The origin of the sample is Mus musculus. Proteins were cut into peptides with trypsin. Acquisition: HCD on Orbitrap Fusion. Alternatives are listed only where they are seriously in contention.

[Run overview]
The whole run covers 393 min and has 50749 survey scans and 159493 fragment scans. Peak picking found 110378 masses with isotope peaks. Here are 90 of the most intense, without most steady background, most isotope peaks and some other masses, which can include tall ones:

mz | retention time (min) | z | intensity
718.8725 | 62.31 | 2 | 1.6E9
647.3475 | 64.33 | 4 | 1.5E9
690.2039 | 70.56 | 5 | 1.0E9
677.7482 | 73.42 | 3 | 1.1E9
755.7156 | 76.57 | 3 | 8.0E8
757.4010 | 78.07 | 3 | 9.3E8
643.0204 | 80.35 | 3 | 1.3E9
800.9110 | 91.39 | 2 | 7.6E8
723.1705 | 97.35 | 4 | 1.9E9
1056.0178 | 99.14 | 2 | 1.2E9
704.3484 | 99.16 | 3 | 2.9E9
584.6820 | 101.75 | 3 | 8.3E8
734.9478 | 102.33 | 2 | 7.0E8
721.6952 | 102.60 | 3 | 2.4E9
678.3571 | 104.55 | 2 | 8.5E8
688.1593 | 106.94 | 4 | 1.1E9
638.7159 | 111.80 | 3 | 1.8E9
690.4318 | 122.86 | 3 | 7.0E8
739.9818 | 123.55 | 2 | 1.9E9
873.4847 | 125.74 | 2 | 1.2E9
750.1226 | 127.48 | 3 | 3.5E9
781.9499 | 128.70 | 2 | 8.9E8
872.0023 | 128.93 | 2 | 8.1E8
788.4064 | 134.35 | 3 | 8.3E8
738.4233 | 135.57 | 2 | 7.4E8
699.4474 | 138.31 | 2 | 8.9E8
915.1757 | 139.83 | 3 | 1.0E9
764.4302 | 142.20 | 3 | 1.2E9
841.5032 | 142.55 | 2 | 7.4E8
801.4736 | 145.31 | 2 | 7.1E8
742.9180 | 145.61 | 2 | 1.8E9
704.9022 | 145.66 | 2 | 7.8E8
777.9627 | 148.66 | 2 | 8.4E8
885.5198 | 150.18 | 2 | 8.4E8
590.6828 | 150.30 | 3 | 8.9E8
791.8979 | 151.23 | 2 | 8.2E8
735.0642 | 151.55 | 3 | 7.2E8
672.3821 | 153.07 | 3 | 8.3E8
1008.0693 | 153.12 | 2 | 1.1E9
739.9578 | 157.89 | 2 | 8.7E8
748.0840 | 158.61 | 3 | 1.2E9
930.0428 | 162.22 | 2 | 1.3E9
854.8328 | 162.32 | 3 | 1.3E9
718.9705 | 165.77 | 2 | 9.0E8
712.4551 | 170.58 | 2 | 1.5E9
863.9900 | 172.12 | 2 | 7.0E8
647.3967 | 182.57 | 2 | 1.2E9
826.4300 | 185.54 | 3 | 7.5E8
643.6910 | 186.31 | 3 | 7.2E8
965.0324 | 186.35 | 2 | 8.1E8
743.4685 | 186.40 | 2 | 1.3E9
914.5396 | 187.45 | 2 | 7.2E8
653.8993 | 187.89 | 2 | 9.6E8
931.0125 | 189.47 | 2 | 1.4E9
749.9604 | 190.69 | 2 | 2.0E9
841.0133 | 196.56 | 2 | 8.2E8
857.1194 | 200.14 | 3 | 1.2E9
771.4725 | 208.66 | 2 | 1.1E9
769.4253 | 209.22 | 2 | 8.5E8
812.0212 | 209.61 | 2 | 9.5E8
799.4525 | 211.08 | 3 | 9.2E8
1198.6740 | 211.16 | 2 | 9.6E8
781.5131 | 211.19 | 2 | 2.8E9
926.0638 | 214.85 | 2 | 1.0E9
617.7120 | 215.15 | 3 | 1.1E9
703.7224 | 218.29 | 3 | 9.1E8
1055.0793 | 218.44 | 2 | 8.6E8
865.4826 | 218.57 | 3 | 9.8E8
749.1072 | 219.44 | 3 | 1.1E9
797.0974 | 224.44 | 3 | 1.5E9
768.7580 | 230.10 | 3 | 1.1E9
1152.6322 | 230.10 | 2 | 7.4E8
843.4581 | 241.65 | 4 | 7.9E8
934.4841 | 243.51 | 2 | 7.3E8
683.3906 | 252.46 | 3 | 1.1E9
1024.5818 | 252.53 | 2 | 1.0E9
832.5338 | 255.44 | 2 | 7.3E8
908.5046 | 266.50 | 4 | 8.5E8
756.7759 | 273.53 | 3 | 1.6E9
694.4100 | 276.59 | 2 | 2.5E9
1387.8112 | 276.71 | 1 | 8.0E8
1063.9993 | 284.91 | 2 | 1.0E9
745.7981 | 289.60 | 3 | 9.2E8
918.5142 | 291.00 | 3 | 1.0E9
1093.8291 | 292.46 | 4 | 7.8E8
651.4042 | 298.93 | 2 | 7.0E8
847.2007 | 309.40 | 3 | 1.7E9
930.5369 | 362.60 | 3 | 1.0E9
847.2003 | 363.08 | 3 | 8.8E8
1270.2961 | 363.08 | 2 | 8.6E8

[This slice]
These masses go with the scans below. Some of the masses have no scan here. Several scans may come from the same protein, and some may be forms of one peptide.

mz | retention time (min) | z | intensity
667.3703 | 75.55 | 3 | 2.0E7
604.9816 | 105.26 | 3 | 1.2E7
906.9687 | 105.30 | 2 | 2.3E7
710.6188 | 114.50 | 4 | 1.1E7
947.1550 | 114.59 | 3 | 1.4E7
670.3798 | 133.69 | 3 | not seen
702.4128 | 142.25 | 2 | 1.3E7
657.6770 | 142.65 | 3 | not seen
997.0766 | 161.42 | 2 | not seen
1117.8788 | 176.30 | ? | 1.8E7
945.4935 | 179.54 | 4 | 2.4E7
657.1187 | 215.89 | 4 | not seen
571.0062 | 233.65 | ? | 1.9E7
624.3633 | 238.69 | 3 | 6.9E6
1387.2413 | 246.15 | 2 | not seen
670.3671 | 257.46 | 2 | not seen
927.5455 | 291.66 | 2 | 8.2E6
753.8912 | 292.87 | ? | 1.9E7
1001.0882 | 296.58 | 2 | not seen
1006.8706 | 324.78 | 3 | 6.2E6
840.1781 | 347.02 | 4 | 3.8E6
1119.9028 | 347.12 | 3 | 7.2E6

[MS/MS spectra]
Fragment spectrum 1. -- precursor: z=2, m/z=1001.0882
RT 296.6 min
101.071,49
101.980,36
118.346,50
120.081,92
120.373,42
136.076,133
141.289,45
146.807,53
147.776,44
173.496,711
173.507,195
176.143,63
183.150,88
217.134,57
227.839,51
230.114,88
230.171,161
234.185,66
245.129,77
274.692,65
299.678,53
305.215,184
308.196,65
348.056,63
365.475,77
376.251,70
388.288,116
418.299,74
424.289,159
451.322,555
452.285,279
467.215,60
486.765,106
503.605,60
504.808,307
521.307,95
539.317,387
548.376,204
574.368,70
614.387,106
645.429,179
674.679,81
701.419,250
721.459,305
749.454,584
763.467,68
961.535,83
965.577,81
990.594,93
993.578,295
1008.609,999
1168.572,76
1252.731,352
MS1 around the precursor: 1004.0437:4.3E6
Peaks accounted for: [(1008.609, "y(6)"), (749.454, "b(4)"), (451.322, "y(1)"), (539.317, "b(2)"), (1252.731, "y(8)"), (504.808, "y(6)++"), (721.459, "a(4)"), (993.578, "b(6)"), (452.285, "b(1)"), (701.419, "y(3)"), (305.215, "intact tag"), (424.289, "a(1)"), (136.076, "immonium Y"), (614.387, "y(2)"), (521.307, "b(2)-H2O"), (990.594, "y(6)-H2O"), (120.081, "immonium F"), (965.577, "a(6)"), (245.129, "internal PF"), (308.196, "internal PIP"), (217.134, "internal PF-CO")]
Peptide call: [+304.2071]-FSPIPFPPLSYK[+304.2071] 99%
Protein: Pre-mRNA-processing-splicing factor 8 (Prpf8, Q99PV0)

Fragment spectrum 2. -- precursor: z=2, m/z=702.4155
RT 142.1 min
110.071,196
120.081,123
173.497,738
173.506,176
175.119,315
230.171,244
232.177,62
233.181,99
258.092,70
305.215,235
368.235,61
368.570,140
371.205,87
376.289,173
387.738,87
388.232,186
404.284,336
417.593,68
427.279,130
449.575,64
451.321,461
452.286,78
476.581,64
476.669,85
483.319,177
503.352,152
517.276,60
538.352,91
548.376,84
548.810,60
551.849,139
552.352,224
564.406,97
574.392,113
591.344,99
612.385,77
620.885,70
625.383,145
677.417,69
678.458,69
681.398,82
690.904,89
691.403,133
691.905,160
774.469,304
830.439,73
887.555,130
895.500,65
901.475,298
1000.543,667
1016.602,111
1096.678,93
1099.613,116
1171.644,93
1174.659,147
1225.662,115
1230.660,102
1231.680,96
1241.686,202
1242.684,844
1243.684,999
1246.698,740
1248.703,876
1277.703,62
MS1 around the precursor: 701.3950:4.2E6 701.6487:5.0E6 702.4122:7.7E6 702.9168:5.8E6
Peaks accounted for: [(1000.543, "y(9)"), (404.284, "b(1)"), (175.119, "y(1)"), (774.469, "b(5)"), (901.475, "y(8)"), (305.215, "intact tag"), (388.232, "y(3)"), (376.289, "a(1)"), (503.352, "b(2)"), (887.555, "b(6)"), (574.392, "b(3)"), (1016.602, "b(7)"), (371.205, "y(3)-NH3"), (830.439, "y(7)"), (517.276, "y(4)")]
Peptide call: [+304.2071]-VVAEALENVR 99%
Protein: F-box only protein 22 (Fbxo22, Q78JE5)

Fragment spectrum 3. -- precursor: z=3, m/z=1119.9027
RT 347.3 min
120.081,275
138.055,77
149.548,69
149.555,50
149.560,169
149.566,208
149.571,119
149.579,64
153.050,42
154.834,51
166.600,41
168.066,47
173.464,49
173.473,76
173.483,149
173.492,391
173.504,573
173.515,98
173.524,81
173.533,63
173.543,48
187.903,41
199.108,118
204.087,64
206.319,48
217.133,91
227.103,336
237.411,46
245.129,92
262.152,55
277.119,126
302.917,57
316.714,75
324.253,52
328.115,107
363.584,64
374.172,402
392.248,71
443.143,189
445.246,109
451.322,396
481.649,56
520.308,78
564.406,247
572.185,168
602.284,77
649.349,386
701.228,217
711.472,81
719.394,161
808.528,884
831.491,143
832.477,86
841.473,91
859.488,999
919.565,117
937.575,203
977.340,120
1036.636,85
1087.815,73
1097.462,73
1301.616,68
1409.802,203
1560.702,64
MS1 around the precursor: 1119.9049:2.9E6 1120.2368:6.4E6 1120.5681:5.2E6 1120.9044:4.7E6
Peaks accounted for: [(859.488, "b(5)"), (808.528, "y(4)"), (374.172, "internal PEF"), (451.322, "y(1)"), (649.349, "b(3)"), (227.103, "internal EP"), (120.081, "immonium F"), (564.406, "y(2)"), (701.228, "internal PDDDEE"), (937.575, "y(5)"), (1409.802, "y(9)"), (443.143, "internal PDDD"), (572.185, "internal PDDDE"), (831.491, "a(5)"), (277.119, "internal EF"), (199.108, "internal EP-CO"), (919.565, "y(5)-H2O"), (328.115, "internal PDD"), (245.129, "internal PF"), (217.133, "internal PF-CO"), (841.473, "b(5)-H2O"), (1036.636, "y(6)"), (711.472, "y(3)"), (520.308, "b(2)"), (602.284, "internal PEFVE"), (392.248, "b(1)"), (1301.616, "b(9)")]
Peptide call: [+304.2071]-SQEPLPDDDEEFELPEFVEPFLK[+304.2071] 99%
Protein: Pre-mRNA-processing-splicing factor 8 (Prpf8, Q99PV0)

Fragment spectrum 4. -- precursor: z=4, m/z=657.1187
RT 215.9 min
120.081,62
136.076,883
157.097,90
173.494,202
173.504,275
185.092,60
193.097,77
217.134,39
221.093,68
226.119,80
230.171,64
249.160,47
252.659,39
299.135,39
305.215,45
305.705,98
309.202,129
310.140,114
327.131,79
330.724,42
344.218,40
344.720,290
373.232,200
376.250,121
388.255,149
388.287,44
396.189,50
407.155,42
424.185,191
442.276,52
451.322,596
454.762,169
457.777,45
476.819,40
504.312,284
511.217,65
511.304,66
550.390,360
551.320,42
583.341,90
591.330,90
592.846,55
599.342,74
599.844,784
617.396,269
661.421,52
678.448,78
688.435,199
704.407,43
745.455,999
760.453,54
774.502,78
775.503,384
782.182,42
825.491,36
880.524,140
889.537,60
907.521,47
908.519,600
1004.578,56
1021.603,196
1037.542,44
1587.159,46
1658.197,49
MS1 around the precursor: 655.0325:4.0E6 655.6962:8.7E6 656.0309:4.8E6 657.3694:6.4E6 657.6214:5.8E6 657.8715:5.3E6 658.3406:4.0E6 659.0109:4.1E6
Peaks accounted for: [(745.455, "b(5)"), (136.076, "immonium Y"), (599.844, "y(8)++"), (908.519, "b(6)"), (451.322, "y(1)"), (775.503, "y(4)"), (550.390, "y(2)"), (504.312, "b(2)"), (617.396, "b(3)"), (688.435, "b(4)"), (1021.603, "b(7)"), (424.185, "internal PPDN"), (388.255, "y(4)++"), (880.524, "a(6)"), (376.250, "b(1)"), (310.140, "internal PPD"), (157.097, "internal GV"), (591.330, "y(8)-NH3++"), (226.119, "internal PQ"), (327.131, "internal PDN"), (678.448, "y(3)"), (193.097, "internal GY-CO"), (221.093, "internal GY"), (185.092, "internal SP"), (1004.578, "y(6)"), (661.421, "y(3)-NH3"), (305.215, "intact tag"), (551.320, "y(7)++")]
Peptide call: [+304.2071]-AQIAGYLYGVSPPDNPQVK[+304.2071] 99%
Protein: Pre-mRNA-processing-splicing factor 8 (Prpf8, Q99PV0)

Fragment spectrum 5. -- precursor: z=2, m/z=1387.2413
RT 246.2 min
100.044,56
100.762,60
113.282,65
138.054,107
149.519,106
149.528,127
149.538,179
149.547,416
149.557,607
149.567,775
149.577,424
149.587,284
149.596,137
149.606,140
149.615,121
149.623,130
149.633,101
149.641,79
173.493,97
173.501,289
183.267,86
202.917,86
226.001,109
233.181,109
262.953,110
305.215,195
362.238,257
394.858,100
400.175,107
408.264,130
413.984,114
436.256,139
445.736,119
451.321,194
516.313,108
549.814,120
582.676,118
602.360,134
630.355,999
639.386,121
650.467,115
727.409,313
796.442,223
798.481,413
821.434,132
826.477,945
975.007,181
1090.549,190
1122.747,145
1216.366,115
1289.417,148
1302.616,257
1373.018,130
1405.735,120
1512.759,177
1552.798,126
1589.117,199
Peaks accounted for: [(630.355, "b(4)"), (826.477, "b(6)"), (798.481, "a(6)"), (727.409, "b(5)"), (362.238, "b(1)"), (1302.616, "y(8)"), (796.442, "y(4)"), (305.215, "intact tag"), (451.321, "y(1)"), (1090.549, "y(6)"), (1512.759, "y(10)"), (436.256, "internal PGPLA"), (602.360, "a(4)"), (516.313, "b(3)")]
Peptide call: [+304.2071]-GPGNPVPGPLAPLPDYMSEEK[+304.2071] 99%
Protein: Pre-mRNA-processing-splicing factor 8 (Prpf8, Q99PV0)

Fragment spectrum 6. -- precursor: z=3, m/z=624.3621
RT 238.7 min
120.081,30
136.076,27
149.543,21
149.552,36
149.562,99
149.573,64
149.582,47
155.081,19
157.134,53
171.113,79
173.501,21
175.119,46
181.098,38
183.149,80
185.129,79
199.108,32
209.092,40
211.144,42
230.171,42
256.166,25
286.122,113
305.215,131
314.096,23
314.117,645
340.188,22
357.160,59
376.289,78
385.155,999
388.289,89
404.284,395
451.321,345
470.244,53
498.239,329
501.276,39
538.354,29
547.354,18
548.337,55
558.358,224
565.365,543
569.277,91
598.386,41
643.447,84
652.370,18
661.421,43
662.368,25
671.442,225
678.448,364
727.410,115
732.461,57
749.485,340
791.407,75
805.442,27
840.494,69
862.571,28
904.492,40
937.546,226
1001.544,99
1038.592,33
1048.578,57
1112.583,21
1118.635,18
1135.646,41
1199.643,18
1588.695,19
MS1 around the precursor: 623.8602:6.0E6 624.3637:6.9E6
Peaks accounted for: [(404.284, "b(1)"), (937.546, "y(8)-CH4SO"), (671.442, "b(4)"), (558.358, "b(3)"), (305.215, "intact tag"), (727.410, "y(6)-CH4SO"), (1001.544, "y(8)"), (643.447, "a(4)"), (376.289, "a(1)"), (791.407, "y(6)"), (840.494, "y(7)-CH4SO"), (175.119, "y(1)"), (1135.646, "y(10)-CH4SO"), (904.492, "y(7)"), (501.276, "y(8)++"), (1038.592, "y(9)-CH4SO"), (662.368, "y(5)"), (1199.643, "y(10)")]
Peptide call: [+304.2071]-VPGLPTPIENM[+15.9949]ILR as its M+1 isotope 99%
Protein: Pre-mRNA-processing-splicing factor 8 (Prpf8, Q99PV0)

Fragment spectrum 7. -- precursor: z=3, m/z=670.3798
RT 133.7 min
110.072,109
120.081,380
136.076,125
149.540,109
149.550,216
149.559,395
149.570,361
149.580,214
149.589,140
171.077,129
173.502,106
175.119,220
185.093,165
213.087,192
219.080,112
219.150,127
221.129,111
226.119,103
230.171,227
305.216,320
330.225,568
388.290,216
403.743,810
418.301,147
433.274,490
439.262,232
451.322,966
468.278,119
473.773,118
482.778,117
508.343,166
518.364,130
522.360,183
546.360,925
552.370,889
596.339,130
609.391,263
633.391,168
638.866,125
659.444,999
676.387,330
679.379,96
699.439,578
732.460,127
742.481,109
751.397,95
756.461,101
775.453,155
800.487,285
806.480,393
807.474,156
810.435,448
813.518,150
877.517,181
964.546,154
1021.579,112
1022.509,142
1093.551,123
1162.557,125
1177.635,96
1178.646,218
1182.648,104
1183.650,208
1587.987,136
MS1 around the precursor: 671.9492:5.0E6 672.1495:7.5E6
Peaks accounted for: [(659.444, "b(3)"), (451.322, "y(1)"), (546.360, "b(2)"), (552.370, "y(2)"), (699.439, "y(3)"), (433.274, "b(1)"), (806.480, "b(4)"), (120.081, "immonium F"), (305.216, "intact tag"), (800.487, "y(4)"), (877.517, "b(5)"), (964.546, "b(6)"), (813.518, "b(5)-CH4SO"), (518.364, "a(2)"), (1021.579, "b(7)"), (742.481, "b(4)-CH4SO")]
Peptide call: [+304.2071]-QILM[+15.9949]ASGSTTFTK[+304.2071] 99%
Protein: Pre-mRNA-processing-splicing factor 8 (Prpf8, Q99PV0)

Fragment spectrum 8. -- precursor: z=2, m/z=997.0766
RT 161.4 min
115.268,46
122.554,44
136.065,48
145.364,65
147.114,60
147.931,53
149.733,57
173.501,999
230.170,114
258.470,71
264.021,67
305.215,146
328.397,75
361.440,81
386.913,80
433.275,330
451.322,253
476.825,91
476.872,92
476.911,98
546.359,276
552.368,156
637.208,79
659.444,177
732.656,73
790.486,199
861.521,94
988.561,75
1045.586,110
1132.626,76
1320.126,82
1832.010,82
Compared with scan 7, the neutral mass is about 15.98 Da lighter. Recurring here: scan 7's b(1), b(2), b(3), y(1) and y(2). Moved by the same mass: that scan's b(4) to 790.486, b(5) to 861.521.
Peaks accounted for: [(433.275, "b(1)"), (546.359, "b(2)"), (451.322, "y(1)"), (790.486, "b(4)"), (659.444, "b(3)"), (552.368, "y(2)"), (305.215, "intact tag"), (1045.586, "y(7)"), (861.521, "b(5)"), (1132.626, "y(8)"), (988.561, "y(6)")]
Peptide call: [+304.2071]-QILMASGSTTFTK[+304.2071] 90%
Protein: Pre-mRNA-processing-splicing factor 8 (Prpf8, Q99PV0)

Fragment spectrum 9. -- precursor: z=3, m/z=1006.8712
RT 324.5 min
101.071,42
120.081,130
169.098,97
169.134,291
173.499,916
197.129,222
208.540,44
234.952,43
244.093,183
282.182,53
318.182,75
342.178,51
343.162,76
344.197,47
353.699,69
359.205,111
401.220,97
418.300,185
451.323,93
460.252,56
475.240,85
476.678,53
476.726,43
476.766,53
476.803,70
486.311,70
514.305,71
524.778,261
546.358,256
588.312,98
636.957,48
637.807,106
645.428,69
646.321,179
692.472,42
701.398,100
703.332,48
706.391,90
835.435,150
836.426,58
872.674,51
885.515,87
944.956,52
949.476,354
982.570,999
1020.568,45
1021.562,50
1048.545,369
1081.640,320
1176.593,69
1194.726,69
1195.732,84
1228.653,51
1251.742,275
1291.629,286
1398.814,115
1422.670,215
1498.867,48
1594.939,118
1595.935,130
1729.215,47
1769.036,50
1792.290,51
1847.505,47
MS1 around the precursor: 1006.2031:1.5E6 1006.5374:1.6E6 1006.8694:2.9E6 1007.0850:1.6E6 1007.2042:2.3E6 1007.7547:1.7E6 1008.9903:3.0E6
Peaks accounted for: -
Peptide call: unassigned
A peptide near this m/z would explain some peaks: [+304.2071]-LQC[+57.0215]ENVQDMPVFGIVPAIIQTPSR, charge 3, m/z 1006.20; its peaks: y(3) 359.205, y(4) 460.252, b(2) 546.358, y(5) 588.312, y(6) 701.398, b(3) 706.391, b(4) 835.435, y(8) 885.515, b(5) 949.476, y(9) 982.570, b(6) 1048.545, y(10) 1081.640, b(7) 1176.593, y(11) 1194.726, y(12) 1251.742, b(8) 1291.629, y(13) 1398.814, b(9) 1422.670, y(15) 1594.939

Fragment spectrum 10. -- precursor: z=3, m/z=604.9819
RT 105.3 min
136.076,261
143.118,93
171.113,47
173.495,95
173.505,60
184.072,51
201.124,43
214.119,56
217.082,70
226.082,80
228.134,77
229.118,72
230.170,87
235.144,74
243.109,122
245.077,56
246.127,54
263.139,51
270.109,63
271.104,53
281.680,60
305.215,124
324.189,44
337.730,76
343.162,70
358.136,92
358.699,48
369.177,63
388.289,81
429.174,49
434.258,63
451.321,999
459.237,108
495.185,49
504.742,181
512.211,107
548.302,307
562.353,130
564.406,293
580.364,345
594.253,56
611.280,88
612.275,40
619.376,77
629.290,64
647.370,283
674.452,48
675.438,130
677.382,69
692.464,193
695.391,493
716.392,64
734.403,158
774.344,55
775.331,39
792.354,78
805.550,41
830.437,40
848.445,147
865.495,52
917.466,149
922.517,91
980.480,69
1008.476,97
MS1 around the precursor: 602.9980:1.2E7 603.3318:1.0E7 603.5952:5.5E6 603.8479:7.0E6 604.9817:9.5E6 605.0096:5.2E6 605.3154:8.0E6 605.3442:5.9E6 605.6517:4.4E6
Peaks accounted for: [(451.321, "y(1)"), (695.391, "y(3)"), (580.364, "y(2)"), (136.076, "immonium Y"), (562.353, "y(2)-H2O"), (305.215, "intact tag"), (243.109, "b(2)"), (512.211, "b(5)-H2O"), (143.118, "internal GL-CO"), (358.136, "b(3)"), (922.517, "y(6)"), (611.280, "b(6)-H2O"), (226.082, "b(2)-NH3"), (792.354, "b(7)"), (228.134, "internal GGL"), (235.144, "internal VY-CO"), (229.118, "internal LD"), (217.082, "internal DE-CO"), (343.162, "internal GGLD"), (677.382, "y(3)-H2O"), (629.290, "b(6)"), (281.680, "y(2)-H2O++"), (245.077, "internal DE"), (214.119, "internal VGG"), (774.344, "b(7)-H2O"), (865.495, "y(5)"), (263.139, "internal VY"), (429.174, "b(4)"), (171.113, "internal GL"), (201.124, "internal TV"), (775.331, "b(7)-NH3")]
Peptide call: NQDATVYVGGLDEK[+304.2071] 99%
Protein: Splicing factor 3B subunit 4 (Sf3b4, Q8QZY9)

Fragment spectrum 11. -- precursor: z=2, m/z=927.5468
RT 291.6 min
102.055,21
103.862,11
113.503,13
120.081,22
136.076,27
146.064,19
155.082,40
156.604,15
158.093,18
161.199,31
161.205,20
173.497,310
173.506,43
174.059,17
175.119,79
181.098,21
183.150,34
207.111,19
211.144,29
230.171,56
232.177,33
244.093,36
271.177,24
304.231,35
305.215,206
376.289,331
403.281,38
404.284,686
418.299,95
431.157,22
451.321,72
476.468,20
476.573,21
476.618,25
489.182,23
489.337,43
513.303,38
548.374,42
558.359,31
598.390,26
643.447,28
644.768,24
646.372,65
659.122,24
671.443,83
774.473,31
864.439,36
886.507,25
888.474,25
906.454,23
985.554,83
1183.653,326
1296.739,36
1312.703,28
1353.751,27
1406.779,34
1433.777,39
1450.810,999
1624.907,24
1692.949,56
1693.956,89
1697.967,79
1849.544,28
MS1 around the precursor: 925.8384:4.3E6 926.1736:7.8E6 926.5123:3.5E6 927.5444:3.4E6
Peaks accounted for: [(1450.810, "y(13)"), (404.284, "b(1)"), (376.289, "a(1)"), (1183.653, "y(10)"), (305.215, "intact tag"), (985.554, "y(8)"), (671.443, "b(4)"), (175.119, "y(1)"), (646.372, "y(5)"), (155.082, "internal PG"), (1433.777, "y(13)-NH3"), (244.093, "internal EN"), (1296.739, "y(11)"), (183.150, "internal LP-CO"), (558.359, "b(3)"), (211.144, "internal LP"), (643.447, "a(4)"), (1353.751, "y(12)"), (271.177, "y(2)-NH3"), (102.055, "immonium E"), (158.093, "y(1)-NH3")]
Peptide call: [+304.2071]-VPGLPTPIENMILR 99%
Protein: Pre-mRNA-processing-splicing factor 8 (Prpf8, Q99PV0)

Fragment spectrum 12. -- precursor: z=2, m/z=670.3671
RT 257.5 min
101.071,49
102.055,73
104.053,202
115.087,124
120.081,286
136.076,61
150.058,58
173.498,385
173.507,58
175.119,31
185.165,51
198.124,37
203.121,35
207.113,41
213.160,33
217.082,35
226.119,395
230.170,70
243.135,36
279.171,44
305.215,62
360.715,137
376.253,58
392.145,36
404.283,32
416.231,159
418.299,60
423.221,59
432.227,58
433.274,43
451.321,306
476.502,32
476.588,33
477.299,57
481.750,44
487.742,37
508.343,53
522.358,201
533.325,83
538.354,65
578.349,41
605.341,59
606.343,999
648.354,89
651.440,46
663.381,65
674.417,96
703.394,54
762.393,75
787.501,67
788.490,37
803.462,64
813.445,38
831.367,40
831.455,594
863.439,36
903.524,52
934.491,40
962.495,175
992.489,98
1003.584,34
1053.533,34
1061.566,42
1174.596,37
Peaks accounted for: [(606.343, "b(3)"), (831.455, "b(5)"), (120.081, "immonium F"), (104.053, "immonium M"), (962.495, "b(6)"), (102.055, "immonium E"), (803.462, "a(5)"), (305.215, "intact tag"), (376.253, "b(1)"), (477.299, "b(2)"), (703.394, "b(4)"), (101.071, "immonium Q"), (279.171, "y(2)"), (1061.566, "b(7)"), (578.349, "a(3)"), (813.445, "b(5)-H2O"), (863.439, "y(7)")]
Peptide call: [+304.2071]-ATEPQMVLF 99%
Protein: Pre-mRNA-processing-splicing factor 8 (Prpf8, Q99PV0)

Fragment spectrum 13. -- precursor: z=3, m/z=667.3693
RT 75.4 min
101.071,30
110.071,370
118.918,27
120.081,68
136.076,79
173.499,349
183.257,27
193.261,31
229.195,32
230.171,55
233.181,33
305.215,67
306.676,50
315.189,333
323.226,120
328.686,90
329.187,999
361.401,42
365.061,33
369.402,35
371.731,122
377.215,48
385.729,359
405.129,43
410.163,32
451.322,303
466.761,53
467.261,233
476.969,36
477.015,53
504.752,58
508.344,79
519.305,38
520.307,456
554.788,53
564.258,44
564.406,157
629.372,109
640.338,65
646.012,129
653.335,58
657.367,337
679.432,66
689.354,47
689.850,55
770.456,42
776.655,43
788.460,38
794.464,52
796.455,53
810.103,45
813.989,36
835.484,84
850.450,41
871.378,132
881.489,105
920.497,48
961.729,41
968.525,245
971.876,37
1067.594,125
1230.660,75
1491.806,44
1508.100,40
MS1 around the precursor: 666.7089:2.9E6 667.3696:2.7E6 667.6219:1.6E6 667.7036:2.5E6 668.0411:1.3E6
Peaks accounted for: [(329.187, "b(3)++"), (520.307, "b(2)"), (110.071, "immonium H"), (385.729, "b(4)++"), (657.367, "b(3)"), (451.322, "y(1)"), (968.525, "y(6)"), (467.261, "b(5)++"), (564.406, "y(2)"), (1067.594, "y(7)"), (629.372, "a(3)"), (881.489, "y(5)"), (136.076, "immonium Y"), (1230.660, "y(8)"), (305.215, "intact tag"), (679.432, "y(3)"), (640.338, "b(3)-NH3"), (794.464, "y(4)"), (377.215, "b(4)-NH3++"), (405.129, "internal SSDD"), (770.456, "b(4)")]
Peptide call: [+304.2071]-TNHIYVSSDDIK[+304.2071] 99%
Protein: Pre-mRNA-processing-splicing factor 8 (Prpf8, Q99PV0)

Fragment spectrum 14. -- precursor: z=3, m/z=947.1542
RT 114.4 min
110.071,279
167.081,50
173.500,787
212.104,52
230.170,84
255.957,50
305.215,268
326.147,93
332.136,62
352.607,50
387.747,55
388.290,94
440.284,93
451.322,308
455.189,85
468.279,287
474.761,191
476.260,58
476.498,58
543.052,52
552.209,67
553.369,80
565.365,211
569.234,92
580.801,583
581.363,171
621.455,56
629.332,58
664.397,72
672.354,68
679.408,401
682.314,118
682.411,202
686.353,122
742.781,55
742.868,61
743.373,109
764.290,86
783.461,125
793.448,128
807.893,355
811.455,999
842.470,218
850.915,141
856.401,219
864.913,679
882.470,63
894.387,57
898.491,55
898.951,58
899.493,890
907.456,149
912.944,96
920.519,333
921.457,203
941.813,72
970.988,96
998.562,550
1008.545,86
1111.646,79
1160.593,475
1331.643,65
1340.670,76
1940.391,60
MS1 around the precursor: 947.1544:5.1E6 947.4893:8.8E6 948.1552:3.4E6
Peaks accounted for: [(811.455, "b(4)"), (899.493, "y(5)"), (864.913, "b(12)++"), (580.801, "b(7)++"), (998.562, "y(6)"), (1160.593, "b(7)"), (679.408, "y(3)"), (807.893, "b(11)++"), (451.322, "y(1)"), (468.279, "b(1)"), (110.071, "immonium H"), (305.215, "intact tag"), (856.401, "b(12)-NH3++"), (842.470, "y(4)"), (565.365, "y(2)"), (921.457, "b(13)++"), (682.411, "b(3)"), (474.761, "b(5)++"), (581.363, "b(2)"), (793.448, "b(4)-H2O"), (783.461, "a(4)"), (686.353, "b(9)++"), (682.314, "internal PNNENI"), (743.373, "b(10)++"), (970.988, "b(14)++"), (912.944, "b(13)-NH3++"), (326.147, "internal PNN"), (440.284, "a(1)"), (569.234, "internal PNNEN"), (455.189, "internal PNNE"), (553.369, "a(2)"), (1111.646, "y(7)"), (664.397, "b(3)-H2O"), (882.470, "y(5)-NH3"), (629.332, "b(8)++"), (212.104, "internal PN")]
Peptide call: [+304.2071]-YLTEHPDPNNENIVGYNNK[+304.2071] 99%
Protein: Pre-mRNA-processing-splicing factor 8 (Prpf8, Q99PV0)

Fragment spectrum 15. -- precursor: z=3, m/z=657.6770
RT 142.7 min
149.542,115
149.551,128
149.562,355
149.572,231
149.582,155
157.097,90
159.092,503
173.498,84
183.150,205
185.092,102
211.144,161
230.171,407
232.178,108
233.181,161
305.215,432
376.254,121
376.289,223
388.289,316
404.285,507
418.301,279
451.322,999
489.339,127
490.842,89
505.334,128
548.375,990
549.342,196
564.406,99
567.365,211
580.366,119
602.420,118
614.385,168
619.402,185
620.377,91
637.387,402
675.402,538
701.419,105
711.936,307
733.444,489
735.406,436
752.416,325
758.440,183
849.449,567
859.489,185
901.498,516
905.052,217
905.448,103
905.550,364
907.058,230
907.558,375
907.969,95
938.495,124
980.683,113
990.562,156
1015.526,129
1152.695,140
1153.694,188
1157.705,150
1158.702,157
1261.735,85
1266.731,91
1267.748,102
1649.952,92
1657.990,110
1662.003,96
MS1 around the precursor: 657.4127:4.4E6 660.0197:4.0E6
Peaks accounted for: [(451.322, "y(1)"), (849.449, "b(5)"), (159.092, "immonium W"), (735.406, "b(4)"), (305.215, "intact tag"), (637.387, "y(3)"), (752.416, "y(4)"), (418.301, "b(1)"), (549.342, "b(2)"), (1015.526, "b(7)-H2O"), (938.495, "y(5)"), (580.366, "y(2)"), (620.377, "b(3)")]
Peptide call: [+304.2071]-IMADNPSWDGEK[+304.2071] 99%
Protein: Pre-mRNA-processing-splicing factor 8 (Prpf8, Q99PV0)

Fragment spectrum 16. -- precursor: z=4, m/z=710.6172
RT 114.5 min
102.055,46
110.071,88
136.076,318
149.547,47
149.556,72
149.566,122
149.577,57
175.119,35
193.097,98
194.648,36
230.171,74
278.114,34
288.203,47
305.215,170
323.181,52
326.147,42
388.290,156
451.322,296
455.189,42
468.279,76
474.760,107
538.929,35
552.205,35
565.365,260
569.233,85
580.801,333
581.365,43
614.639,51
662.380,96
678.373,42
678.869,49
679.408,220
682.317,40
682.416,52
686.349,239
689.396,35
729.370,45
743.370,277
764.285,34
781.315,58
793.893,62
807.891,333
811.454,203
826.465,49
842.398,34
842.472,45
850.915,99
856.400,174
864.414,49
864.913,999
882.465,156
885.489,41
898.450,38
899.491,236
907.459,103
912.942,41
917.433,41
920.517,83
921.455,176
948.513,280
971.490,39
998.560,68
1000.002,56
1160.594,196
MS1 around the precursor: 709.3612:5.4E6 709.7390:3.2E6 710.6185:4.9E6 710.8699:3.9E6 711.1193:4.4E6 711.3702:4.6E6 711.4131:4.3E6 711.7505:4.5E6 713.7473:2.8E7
The same neutral mass as scan 14, at another charge and at about the same time. The peaks in common include scan 14's b(12)++, b(13)++, y(1), y(2), y(3), y(4), y(5) and y(6).
Peaks accounted for: [(864.913, "b(12)++"), (807.891, "b(11)++"), (580.801, "b(7)++"), (136.076, "immonium Y"), (451.322, "y(1)"), (948.513, "b(5)"), (743.370, "b(10)++"), (565.365, "y(2)"), (686.349, "b(9)++"), (899.491, "y(5)"), (679.408, "y(3)"), (811.454, "b(4)"), (1160.594, "b(7)"), (921.455, "b(13)++"), (856.400, "b(12)-NH3++"), (305.215, "intact tag"), (882.465, "y(5)-NH3"), (474.760, "b(5)++"), (662.380, "y(3)-NH3"), (110.071, "immonium H"), (569.233, "internal PNNEN"), (920.517, "a(5)"), (468.279, "b(1)"), (998.560, "y(6)"), (682.416, "b(3)"), (102.055, "immonium E"), (842.472, "y(4)"), (581.365, "b(2)"), (455.189, "internal PNNE"), (326.147, "internal PNN"), (912.942, "b(13)-NH3++"), (682.317, "internal PNNENI"), (278.114, "internal YN")]
Peptide call: [+304.2071]-YLTEHPDPNNENIVGYNNK[+304.2071] 99%
Protein: Pre-mRNA-processing-splicing factor 8 (Prpf8, Q99PV0)

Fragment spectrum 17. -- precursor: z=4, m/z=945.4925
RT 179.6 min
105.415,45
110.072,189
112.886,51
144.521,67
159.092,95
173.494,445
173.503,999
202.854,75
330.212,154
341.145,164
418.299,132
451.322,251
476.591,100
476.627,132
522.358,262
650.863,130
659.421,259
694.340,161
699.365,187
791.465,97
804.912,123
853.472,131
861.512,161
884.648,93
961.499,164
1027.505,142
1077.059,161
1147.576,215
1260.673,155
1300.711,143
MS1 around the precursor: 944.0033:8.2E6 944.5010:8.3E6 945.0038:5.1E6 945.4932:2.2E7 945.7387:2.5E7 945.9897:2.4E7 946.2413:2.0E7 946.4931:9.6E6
Peaks accounted for: [(522.358, "y(2)"), (659.421, "y(3)"), (451.322, "y(1)"), (1147.576, "b(7)"), (110.072, "immonium H"), (699.365, "b(9)++"), (961.499, "b(6)"), (341.145, "internal PNE"), (1077.059, "y(17)++"), (861.512, "y(5)"), (694.340, "b(3)"), (1260.673, "b(8)"), (330.212, "y(3)++"), (1300.711, "y(9)"), (1027.505, "b(15)++"), (650.863, "y(9)++"), (804.912, "b(11)-H2O++"), (159.092, "immonium W")]
Peptide call: [+304.2071]-EMEPLGWIHTQPNESPQLSPQDVTTHAK[+304.2071] 90%
Protein: Pre-mRNA-processing-splicing factor 8 (Prpf8, Q99PV0)

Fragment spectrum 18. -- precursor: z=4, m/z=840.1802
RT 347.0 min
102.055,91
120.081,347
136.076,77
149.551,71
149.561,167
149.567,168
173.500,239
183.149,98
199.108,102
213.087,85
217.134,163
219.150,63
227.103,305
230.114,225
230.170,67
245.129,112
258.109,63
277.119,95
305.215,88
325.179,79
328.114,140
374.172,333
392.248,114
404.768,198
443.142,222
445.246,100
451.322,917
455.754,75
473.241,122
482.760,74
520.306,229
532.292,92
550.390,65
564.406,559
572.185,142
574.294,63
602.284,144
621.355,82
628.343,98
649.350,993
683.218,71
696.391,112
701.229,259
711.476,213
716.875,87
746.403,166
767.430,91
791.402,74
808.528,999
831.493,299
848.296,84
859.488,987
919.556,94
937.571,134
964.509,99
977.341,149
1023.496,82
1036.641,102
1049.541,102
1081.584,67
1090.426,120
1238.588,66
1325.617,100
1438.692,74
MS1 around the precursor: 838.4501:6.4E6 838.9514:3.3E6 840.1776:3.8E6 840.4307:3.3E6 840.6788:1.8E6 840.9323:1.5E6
The same neutral mass as scan 3, at another charge and at about the same time. The peaks in common include scan 3's b(3), b(5), y(1), y(2), y(3), y(4), y(5) and y(6).
Peaks accounted for: [(808.528, "y(4)"), (649.350, "b(3)"), (859.488, "b(5)"), (451.322, "y(1)"), (564.406, "y(2)"), (120.081, "immonium F"), (374.172, "internal PEF"), (227.103, "internal EP"), (831.493, "a(5)"), (701.229, "internal PDDDEE"), (520.306, "b(2)"), (230.114, "internal QE-CO"), (443.142, "internal PDDD"), (711.476, "y(3)"), (404.768, "y(4)++"), (746.403, "b(4)"), (217.134, "internal PF-CO"), (602.284, "internal PEFVE"), (572.185, "internal PDDDE"), (328.114, "internal PDD"), (937.571, "y(5)"), (473.241, "internal PEFV"), (392.248, "b(1)"), (245.129, "internal PF"), (199.108, "internal EP-CO"), (1036.641, "y(6)"), (277.119, "internal EF"), (919.556, "y(5)-H2O"), (102.055, "immonium E"), (305.215, "intact tag"), (213.087, "internal PD"), (621.355, "a(3)"), (258.109, "internal QE")]
Peptide call: [+304.2071]-SQEPLPDDDEEFELPEFVEPFLK[+304.2071] 99%
Protein: Pre-mRNA-processing-splicing factor 8 (Prpf8, Q99PV0)

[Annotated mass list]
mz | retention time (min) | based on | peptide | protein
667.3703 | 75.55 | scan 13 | [+304.2071]-TNHIYVSSDDIK[+304.2071] | Prpf8
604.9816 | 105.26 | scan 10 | NQDATVYVGGLDEK[+304.2071] | Sf3b4
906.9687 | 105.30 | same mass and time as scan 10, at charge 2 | NQDATVYVGGLDEK[+304.2071] | Sf3b4
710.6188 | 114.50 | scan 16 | [+304.2071]-YLTEHPDPNNENIVGYNNK[+304.2071] | Prpf8
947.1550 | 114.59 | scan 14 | [+304.2071]-YLTEHPDPNNENIVGYNNK[+304.2071] | Prpf8
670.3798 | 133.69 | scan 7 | [+304.2071]-QILM[+15.9949]ASGSTTFTK[+304.2071] | Prpf8
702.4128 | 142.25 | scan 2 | [+304.2071]-VVAEALENVR | Fbxo22
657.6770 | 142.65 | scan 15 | [+304.2071]-IMADNPSWDGEK[+304.2071] | Prpf8
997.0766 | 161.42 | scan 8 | [+304.2071]-QILMASGSTTFTK[+304.2071] | Prpf8
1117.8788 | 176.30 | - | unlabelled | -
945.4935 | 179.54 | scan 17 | [+304.2071]-EMEPLGWIHTQPNESPQLSPQDVTTHAK[+304.2071] | Prpf8
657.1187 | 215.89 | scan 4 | [+304.2071]-AQIAGYLYGVSPPDNPQVK[+304.2071] | Prpf8
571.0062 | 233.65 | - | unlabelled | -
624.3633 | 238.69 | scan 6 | [+304.2071]-VPGLPTPIENM[+15.9949]ILR as its M+1 isotope | Prpf8
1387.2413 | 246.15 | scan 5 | [+304.2071]-GPGNPVPGPLAPLPDYMSEEK[+304.2071] | Prpf8
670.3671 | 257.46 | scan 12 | [+304.2071]-ATEPQMVLF | Prpf8
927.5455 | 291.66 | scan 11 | [+304.2071]-VPGLPTPIENMILR | Prpf8
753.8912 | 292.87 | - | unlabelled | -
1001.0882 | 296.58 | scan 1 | [+304.2071]-FSPIPFPPLSYK[+304.2071] | Prpf8
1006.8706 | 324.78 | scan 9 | unlabelled | -
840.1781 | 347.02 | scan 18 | [+304.2071]-SQEPLPDDDEEFELPEFVEPFLK[+304.2071] | Prpf8
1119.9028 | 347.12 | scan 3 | [+304.2071]-SQEPLPDDDEEFELPEFVEPFLK[+304.2071] | Prpf8

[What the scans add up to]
- Scans 1, 3, 4, 5, 6, 7, 8, 11, 12, 13, 14, 15, 16, 17 and 18: 11 peptides of Pre-mRNA-processing-splicing factor 8 (Prpf8, Q99PV0). These scans cover residues 9-29, 367-389, 728-741, 822-833, 1113-1131, 1246-1258, 1909-1917, 2087-2098, 2122-2140 and 2171-2210 of its 2335 residues.